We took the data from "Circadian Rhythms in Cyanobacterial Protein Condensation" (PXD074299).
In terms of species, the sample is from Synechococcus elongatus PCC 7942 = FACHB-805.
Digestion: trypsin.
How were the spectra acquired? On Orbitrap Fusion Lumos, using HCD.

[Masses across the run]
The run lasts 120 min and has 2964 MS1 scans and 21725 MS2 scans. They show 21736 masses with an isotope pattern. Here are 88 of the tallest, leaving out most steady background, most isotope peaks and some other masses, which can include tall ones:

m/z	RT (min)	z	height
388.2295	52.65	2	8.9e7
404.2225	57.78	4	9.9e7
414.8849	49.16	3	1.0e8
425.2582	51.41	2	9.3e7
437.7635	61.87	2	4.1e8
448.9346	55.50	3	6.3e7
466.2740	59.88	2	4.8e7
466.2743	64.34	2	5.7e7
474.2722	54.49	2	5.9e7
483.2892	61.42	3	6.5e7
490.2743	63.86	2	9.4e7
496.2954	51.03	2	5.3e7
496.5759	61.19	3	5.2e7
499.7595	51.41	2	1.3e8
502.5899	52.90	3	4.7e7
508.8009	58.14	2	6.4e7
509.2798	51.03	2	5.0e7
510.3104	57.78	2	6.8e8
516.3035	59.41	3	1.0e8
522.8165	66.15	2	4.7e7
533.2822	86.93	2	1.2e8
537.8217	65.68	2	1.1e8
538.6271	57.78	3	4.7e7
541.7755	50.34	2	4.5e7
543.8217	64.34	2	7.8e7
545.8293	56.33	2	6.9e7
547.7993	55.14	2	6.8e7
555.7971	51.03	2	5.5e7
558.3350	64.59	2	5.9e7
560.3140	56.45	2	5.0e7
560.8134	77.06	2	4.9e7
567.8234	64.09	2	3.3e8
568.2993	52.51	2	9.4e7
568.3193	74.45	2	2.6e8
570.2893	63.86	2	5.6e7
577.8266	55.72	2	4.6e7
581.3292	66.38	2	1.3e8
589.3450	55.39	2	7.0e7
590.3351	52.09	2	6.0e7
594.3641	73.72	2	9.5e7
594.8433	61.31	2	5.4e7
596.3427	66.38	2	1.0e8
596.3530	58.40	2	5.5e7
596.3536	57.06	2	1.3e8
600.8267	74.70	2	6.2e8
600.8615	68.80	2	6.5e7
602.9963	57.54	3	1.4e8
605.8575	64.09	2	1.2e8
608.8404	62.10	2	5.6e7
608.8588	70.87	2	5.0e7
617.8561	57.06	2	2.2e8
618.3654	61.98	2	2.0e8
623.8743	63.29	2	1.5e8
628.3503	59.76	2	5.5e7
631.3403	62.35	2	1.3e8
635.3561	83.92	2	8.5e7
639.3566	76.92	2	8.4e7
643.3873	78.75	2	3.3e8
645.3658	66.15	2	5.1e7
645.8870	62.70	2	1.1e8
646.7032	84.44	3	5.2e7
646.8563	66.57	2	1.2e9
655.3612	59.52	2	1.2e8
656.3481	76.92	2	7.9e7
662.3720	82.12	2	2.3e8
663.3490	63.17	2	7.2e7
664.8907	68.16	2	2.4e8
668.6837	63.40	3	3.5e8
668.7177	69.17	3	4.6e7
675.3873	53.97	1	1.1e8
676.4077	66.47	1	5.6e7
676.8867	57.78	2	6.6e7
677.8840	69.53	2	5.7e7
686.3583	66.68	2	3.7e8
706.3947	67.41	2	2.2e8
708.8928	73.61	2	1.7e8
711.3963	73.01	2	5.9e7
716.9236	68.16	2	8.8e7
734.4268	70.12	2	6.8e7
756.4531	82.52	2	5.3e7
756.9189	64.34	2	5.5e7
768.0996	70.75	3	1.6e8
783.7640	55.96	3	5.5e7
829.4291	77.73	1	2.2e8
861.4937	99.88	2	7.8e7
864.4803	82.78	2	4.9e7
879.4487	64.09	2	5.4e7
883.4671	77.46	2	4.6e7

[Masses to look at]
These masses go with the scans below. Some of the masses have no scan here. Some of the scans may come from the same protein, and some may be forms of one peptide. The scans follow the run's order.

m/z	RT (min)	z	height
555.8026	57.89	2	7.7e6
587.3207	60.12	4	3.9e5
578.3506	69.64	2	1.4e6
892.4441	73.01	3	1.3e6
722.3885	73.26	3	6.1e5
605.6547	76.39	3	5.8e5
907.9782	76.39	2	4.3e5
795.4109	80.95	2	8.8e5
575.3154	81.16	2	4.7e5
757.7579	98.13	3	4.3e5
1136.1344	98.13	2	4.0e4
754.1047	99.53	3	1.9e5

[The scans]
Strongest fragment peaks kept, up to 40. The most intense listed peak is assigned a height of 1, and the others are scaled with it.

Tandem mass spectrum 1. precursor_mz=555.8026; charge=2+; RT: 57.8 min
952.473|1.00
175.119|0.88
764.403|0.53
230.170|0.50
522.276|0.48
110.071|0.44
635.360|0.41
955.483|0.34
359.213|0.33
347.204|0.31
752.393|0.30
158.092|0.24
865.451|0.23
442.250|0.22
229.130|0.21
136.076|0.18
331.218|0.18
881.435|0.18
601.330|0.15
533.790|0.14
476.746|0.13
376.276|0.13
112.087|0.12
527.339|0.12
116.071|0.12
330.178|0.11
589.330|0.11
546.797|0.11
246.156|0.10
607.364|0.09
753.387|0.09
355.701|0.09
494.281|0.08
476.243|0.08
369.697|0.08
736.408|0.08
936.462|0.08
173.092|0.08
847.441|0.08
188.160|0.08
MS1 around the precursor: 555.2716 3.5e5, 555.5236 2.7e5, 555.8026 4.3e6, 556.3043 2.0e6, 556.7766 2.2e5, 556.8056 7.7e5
Best hit: [+229.1629]-EYIETAR
Certainty: 99%
Protein: Adenylate kinase (Synpcc7942_1634, Q31MQ5)
Assigned peaks:
- 175.119: y1
- 764.403: b4
- 230.170: intact tag
- 522.276: b2
- 635.360: b3
- 359.213: b1
- 347.204: y3
- 752.393: y6
- 158.092: y1-17
- 865.451: b5
- 229.130: y2-17
- 136.076: imm Y
- 331.218: a1
- 112.087: imm R-17
- 330.178: y3-17
- 589.330: y5
- 546.797: precursor-18(2+)
- 246.156: y2
- 607.364: a3
- 753.387: y6 iso1
- 494.281: a2
- 476.243: y4
- 736.408: a4
- 173.092: int TA
- 847.441: b5-18

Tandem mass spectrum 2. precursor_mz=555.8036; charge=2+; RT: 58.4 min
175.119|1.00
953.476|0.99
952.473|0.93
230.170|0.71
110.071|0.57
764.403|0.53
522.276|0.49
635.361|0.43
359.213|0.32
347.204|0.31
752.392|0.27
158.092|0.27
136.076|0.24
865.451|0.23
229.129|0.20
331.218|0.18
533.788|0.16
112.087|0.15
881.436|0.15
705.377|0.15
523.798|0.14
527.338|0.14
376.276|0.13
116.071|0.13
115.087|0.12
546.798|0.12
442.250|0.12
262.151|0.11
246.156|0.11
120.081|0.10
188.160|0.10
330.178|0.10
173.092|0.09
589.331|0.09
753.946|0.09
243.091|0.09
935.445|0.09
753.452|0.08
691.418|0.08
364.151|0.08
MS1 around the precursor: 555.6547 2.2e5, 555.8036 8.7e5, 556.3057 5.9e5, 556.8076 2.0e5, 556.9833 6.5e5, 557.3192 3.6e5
Same precursor as scan 1. Shared peaks include that scan's b3, b4, b5, y1, y2, y3, y5 and y6.
Best hit: [+229.1629]-EYIETAR
Certainty: 99%
Protein: Adenylate kinase (Synpcc7942_1634, Q31MQ5)
Assigned peaks:
- 175.119: y1
- 230.170: intact tag
- 764.403: b4
- 522.276: b2
- 635.361: b3
- 359.213: b1
- 347.204: y3
- 752.392: y6
- 158.092: y1-17
- 136.076: imm Y
- 865.451: b5
- 229.129: y2-17
- 331.218: a1
- 112.087: imm R-17
- 546.798: precursor-18(2+)
- 246.156: y2
- 330.178: y3-17
- 173.092: int TA
- 589.331: y5

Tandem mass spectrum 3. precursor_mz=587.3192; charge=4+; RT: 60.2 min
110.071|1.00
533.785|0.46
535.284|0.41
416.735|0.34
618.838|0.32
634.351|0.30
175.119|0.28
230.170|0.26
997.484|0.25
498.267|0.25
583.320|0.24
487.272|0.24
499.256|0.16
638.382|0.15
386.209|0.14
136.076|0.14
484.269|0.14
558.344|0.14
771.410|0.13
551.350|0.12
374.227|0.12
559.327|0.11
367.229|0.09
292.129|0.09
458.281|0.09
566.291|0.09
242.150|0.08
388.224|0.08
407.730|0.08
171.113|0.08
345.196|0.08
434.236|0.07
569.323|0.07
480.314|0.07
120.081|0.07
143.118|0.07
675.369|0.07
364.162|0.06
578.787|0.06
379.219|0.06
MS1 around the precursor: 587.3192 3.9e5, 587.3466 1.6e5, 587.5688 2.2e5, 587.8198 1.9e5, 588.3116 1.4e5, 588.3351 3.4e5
Best hit: [+229.1629]-HLASHGYAVALPEHVTTSAR
Certainty: 99%
Protein: DUF1400 domain-containing protein (Synpcc7942_0391, Q31R96)
Assigned peaks:
- 110.071: imm H
- 533.785: b8(2+)
- 535.284: y5
- 416.735: b6(2+)
- 618.838: b10(2+)
- 634.351: y6
- 175.119: y1
- 230.170: intact tag
- 498.267: b7(2+)
- 583.320: b9(2+)
- 499.256: y9(2+)
- 638.382: b4
- 386.209: y7(2+)
- 136.076: imm Y
- 771.410: y7
- 551.350: b3
- 367.229: b1
- 292.129: int GYA
- 242.150: int AVA
- 388.224: b5(2+)
- 407.730: b6-18(2+)
- 171.113: int AV
- 434.236: y4
- 480.314: b2
- 143.118: int AV-28
- 364.162: int PEH
- 379.219: b5-18(2+)

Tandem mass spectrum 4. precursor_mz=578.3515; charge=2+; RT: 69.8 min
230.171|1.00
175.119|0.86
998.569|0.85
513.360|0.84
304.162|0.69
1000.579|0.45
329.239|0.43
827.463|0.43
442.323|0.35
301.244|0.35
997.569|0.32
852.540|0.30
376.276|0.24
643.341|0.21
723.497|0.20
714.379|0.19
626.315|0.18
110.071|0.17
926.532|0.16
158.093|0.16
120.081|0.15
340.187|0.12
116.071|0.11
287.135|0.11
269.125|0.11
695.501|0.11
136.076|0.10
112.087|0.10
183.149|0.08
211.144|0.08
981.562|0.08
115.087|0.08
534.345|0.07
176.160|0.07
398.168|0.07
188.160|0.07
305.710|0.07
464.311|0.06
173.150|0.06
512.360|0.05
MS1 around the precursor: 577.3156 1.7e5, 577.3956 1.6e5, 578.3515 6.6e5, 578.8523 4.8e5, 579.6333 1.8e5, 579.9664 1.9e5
Best hit: [+229.1629]-VLAPLEER
Certainty: 99%
Protein: Serine/threonine protein kinase (Synpcc7942_0600, Q31QN7)
Assigned peaks:
- 230.171: intact tag
- 175.119: y1
- 513.360: b3
- 304.162: y2
- 329.239: b1
- 827.463: y7
- 442.323: b2
- 301.244: a1
- 852.540: b6
- 643.341: y5
- 723.497: b5
- 714.379: y6
- 626.315: y5-17
- 158.093: y1-17
- 340.187: int PLE
- 287.135: y2-17
- 695.501: a5
- 112.087: imm R-17
- 183.149: int PL-28
- 211.144: int PL

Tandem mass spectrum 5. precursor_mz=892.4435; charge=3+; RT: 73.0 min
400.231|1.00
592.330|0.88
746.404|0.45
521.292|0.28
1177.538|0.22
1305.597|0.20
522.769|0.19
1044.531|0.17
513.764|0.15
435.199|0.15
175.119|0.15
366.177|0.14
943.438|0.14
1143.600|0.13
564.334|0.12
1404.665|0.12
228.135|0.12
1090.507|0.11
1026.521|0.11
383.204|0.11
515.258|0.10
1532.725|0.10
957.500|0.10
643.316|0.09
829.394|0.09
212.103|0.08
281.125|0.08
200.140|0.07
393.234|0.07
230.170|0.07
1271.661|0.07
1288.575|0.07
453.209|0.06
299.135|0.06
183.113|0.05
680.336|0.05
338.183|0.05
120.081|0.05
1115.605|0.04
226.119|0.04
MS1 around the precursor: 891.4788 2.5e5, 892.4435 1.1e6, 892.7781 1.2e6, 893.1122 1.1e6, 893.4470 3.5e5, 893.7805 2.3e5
Best hit: [+229.1629]-YQAPGPNSVQVQSFNWQDPQR
Certainty: 99%
Protein: DUF1400 domain-containing protein (Synpcc7942_0391, Q31R96)
Assigned peaks:
- 400.231: y3
- 592.330: b3
- 746.404: b5
- 521.292: b2
- 1177.538: y9
- 1305.597: y10
- 1044.531: b8
- 175.119: y1
- 366.177: int PGPN
- 943.438: y7
- 1143.600: b9
- 564.334: a3
- 1404.665: y11
- 228.135: int VQ
- 1090.507: y8
- 1026.521: b8-18
- 383.204: y3-17
- 515.258: y4
- 1532.725: y12
- 957.500: b7
- 643.316: y5
- 829.394: y6
- 212.103: int PN
- 281.125: int PNS-18
- 200.140: int VQ-28
- 393.234: b1
- 230.170: intact tag
- 1271.661: b10
- 1288.575: y10-17
- 453.209: int PGPNS
- 299.135: int PNS
- 120.081: imm F
- 1115.605: a9
- 226.119: int PQ

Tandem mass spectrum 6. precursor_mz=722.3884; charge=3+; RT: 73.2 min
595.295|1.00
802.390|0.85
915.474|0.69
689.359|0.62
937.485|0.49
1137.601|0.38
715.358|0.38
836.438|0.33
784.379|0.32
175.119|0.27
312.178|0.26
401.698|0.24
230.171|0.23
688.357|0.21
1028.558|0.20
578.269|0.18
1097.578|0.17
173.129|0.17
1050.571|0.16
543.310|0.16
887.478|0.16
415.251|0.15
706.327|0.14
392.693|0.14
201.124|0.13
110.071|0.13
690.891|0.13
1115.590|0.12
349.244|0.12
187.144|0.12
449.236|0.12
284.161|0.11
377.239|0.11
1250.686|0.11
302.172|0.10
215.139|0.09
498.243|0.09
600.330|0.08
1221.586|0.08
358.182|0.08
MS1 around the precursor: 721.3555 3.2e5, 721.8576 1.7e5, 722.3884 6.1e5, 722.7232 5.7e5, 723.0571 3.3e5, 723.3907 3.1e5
Best hit: [+229.1629]-GQQGDSLLSLTLQPGEHR
Certainty: 99%
Protein: DUF3370 domain-containing protein (Synpcc7942_1604, Q31MT5)
Assigned peaks:
- 595.295: y5
- 802.390: b6
- 915.474: b7
- 937.485: y8
- 1137.601: y10
- 715.358: b5
- 836.438: y7
- 784.379: b6-18
- 175.119: y1
- 312.178: y2
- 230.171: intact tag
- 1028.558: b8
- 578.269: y5-17
- 1097.578: b9-18
- 173.129: int SL-28
- 1050.571: y9
- 543.310: b3
- 887.478: a7
- 415.251: b2
- 706.327: y6-17
- 201.124: int SL
- 110.071: imm H
- 1115.590: b9
- 187.144: int LT-28
- 284.161: int SLT-18
- 1250.686: y11
- 302.172: int SLT
- 215.139: int LT
- 498.243: y4
- 600.330: b4

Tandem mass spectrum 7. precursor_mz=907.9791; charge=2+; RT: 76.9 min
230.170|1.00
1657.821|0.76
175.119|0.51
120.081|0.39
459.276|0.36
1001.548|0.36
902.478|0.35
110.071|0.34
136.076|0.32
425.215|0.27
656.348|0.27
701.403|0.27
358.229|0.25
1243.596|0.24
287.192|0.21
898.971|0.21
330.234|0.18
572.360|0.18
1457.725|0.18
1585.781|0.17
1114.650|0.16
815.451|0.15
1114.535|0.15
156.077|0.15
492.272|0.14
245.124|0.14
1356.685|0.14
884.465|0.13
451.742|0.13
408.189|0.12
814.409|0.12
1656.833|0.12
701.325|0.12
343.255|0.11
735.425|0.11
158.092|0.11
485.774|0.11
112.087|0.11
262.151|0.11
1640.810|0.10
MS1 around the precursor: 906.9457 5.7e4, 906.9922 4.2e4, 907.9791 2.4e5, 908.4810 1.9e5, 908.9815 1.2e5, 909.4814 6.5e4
Best hit: [+229.1629]-GATIENSVIFEYSR
Certainty: 99%
Protein: UTP--glucose-1-phosphate uridylyltransferase (cugP, Q31LR6)
Assigned peaks:
- 230.170: intact tag
- 175.119: y1
- 120.081: imm F
- 459.276: b3
- 1001.548: b8
- 902.478: b7
- 136.076: imm Y
- 425.215: y3
- 701.403: b5
- 358.229: b2
- 1243.596: y10
- 287.192: b1
- 898.971: precursor-18(2+)
- 330.234: a2
- 572.360: b4
- 1457.725: y12
- 815.451: b6
- 245.124: y2-17
- 1356.685: y11
- 884.465: b7-18
- 408.189: y3-17
- 814.409: y6
- 701.325: y5
- 158.092: y1-17
- 112.087: imm R-17
- 262.151: y2

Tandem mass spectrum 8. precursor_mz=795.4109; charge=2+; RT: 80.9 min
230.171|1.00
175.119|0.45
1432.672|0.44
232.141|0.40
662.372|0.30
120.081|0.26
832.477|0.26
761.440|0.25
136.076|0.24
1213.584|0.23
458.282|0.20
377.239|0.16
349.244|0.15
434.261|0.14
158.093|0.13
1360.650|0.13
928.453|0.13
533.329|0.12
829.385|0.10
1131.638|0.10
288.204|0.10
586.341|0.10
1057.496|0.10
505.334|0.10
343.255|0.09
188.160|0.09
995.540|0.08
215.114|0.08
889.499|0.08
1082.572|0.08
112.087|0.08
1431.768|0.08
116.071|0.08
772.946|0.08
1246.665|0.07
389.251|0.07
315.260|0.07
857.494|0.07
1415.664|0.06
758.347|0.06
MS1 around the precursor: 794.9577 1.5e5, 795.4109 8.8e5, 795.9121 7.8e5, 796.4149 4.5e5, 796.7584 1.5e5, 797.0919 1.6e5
Best hit: [+229.1629]-FGVEVAYSFEGR
Certainty: 99%
Protein: UTP--glucose-1-phosphate uridylyltransferase (cugP, Q31LR6)
Assigned peaks:
- 230.171: intact tag
- 175.119: y1
- 232.141: y2
- 662.372: b4
- 120.081: imm F
- 832.477: b6
- 761.440: b5
- 136.076: imm Y
- 1213.584: y11
- 377.239: b1
- 349.244: a1
- 434.261: b2
- 158.093: y1-17
- 928.453: y8
- 533.329: b3
- 829.385: y7
- 1057.496: y9
- 505.334: a3
- 995.540: b7
- 215.114: y2-17
- 1082.572: b8
- 112.087: imm R-17
- 758.347: y6

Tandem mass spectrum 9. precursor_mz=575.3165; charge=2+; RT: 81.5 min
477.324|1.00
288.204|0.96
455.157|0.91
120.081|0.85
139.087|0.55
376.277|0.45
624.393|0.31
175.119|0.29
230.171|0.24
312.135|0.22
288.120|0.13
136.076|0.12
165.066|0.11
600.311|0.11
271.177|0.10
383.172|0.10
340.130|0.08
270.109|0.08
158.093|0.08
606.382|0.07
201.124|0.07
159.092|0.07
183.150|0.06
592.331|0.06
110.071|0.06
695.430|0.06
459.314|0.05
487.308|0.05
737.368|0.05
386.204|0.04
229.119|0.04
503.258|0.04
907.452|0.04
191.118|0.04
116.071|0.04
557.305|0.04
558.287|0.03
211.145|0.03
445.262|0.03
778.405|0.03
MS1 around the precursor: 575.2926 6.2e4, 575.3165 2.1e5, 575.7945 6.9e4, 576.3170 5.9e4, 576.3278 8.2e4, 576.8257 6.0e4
Best hit: not identified

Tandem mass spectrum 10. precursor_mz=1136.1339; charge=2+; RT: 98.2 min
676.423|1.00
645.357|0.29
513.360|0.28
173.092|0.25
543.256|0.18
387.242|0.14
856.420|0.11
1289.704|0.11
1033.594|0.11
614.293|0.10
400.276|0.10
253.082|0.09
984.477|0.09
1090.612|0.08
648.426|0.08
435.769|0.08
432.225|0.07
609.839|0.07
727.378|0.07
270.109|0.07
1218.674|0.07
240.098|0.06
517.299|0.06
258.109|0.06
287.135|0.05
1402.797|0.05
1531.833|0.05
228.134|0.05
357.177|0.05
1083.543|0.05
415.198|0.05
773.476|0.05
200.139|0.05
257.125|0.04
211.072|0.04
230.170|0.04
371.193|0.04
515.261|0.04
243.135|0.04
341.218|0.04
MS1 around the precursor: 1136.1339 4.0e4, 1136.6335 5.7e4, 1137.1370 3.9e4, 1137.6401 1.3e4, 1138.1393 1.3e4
Best hit: [+229.1629]-GILYPPYGQALEQVLINPG
Certainty: 99%
Protein: Methylthioribose-1-phosphate isomerase (mtnA, Q31LP7)
Assigned peaks:
- 676.423: b4
- 513.360: b3
- 173.092: y2
- 543.256: int PPYGQ
- 1289.704: b10
- 1033.594: b7
- 614.293: int PPYGQA
- 400.276: b2
- 1090.612: b8
- 648.426: a4
- 270.109: y3-17
- 1218.674: b9
- 240.098: int EQ-18
- 258.109: int EQ
- 287.135: y3
- 1402.797: b11
- 1531.833: b12
- 228.134: int QV
- 357.177: int EQV
- 415.198: int PPYG
- 773.476: b5
- 200.139: int QV-28
- 257.125: int GQA
- 230.170: intact tag
- 371.193: int LEQ
- 243.135: int LE
- 341.218: int QVL

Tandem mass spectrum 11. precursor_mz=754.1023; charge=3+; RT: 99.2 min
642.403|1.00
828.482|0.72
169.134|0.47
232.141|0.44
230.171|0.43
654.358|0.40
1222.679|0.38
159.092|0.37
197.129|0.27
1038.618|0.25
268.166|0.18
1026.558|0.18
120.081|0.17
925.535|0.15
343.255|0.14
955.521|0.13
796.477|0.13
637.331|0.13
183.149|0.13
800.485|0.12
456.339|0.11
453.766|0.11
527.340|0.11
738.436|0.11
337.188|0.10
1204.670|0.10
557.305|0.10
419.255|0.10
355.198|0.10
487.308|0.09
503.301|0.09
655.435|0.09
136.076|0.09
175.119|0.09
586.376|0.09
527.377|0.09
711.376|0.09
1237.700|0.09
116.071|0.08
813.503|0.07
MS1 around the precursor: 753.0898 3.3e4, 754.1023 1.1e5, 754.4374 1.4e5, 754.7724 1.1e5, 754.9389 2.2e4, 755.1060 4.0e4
Best hit: [+229.1629]-LLADWPIPVASLTPPLN[+0.9840]GR
Certainty: 98%
Protein: DUF3370 domain-containing protein (Synpcc7942_1604, Q31MT5)
Assigned peaks:
- 642.403: b4
- 828.482: b5
- 169.134: int PV-28
- 232.141: y2
- 230.171: intact tag
- 654.358: y6
- 1222.679: y12
- 159.092: imm W
- 197.129: int PV
- 1038.618: b7
- 268.166: int PVA
- 1026.558: y10
- 925.535: b6
- 343.255: b1
- 955.521: y9
- 637.331: y6-17
- 800.485: a5
- 456.339: b2
- 1204.670: y12-18
- 557.305: y5
- 355.198: int PVAS
- 175.119: y1
- 527.377: b3

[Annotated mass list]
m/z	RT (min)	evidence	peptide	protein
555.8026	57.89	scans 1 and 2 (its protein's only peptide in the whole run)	[+229.1629]-EYIETAR	Adenylate kinase (Q31MQ5) (rests on one peptide)
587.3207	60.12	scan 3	[+229.1629]-HLASHGYAVALPEHVTTSAR	DUF1400 domain-containing protein (Q31R96)
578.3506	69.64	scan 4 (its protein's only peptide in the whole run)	[+229.1629]-VLAPLEER	Serine/threonine protein kinase (Q31QN7) (rests on one peptide)
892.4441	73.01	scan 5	[+229.1629]-YQAPGPNSVQVQSFNWQDPQR	DUF1400 domain-containing protein (Q31R96)
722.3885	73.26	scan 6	[+229.1629]-GQQGDSLLSLTLQPGEHR	DUF3370 domain-containing protein (Q31MT5)
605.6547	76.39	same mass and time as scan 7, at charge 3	[+229.1629]-GATIENSVIFEYSR	cugP
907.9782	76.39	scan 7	[+229.1629]-GATIENSVIFEYSR	cugP
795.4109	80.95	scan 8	[+229.1629]-FGVEVAYSFEGR	cugP
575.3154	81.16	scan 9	not assigned	-
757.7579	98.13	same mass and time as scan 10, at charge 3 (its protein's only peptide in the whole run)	[+229.1629]-GILYPPYGQALEQVLINPG	mtnA (rests on one peptide)
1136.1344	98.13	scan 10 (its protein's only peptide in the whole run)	[+229.1629]-GILYPPYGQALEQVLINPG	mtnA (rests on one peptide)
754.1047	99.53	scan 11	[+229.1629]-LLADWPIPVASLTPPLN[+0.9840]GR	DUF3370 domain-containing protein (Q31MT5)

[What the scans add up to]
- Scans 3 and 5: 2 peptides of DUF1400 domain-containing protein (Synpcc7942_0391, Q31R96). These scans cover residues 198-218 and 258-277 of its 526 residues.
- Scans 6 and 11: 2 peptides of DUF3370 domain-containing protein (Synpcc7942_1604, Q31MT5). These scans cover residues 170-188 and 400-417 of its 450 residues.
- Scans 7 and 8: 2 peptides of UTP--glucose-1-phosphate uridylyltransferase (cugP, Q31LR6). These scans cover residues 70-81 and 312-325 of its 389 residues.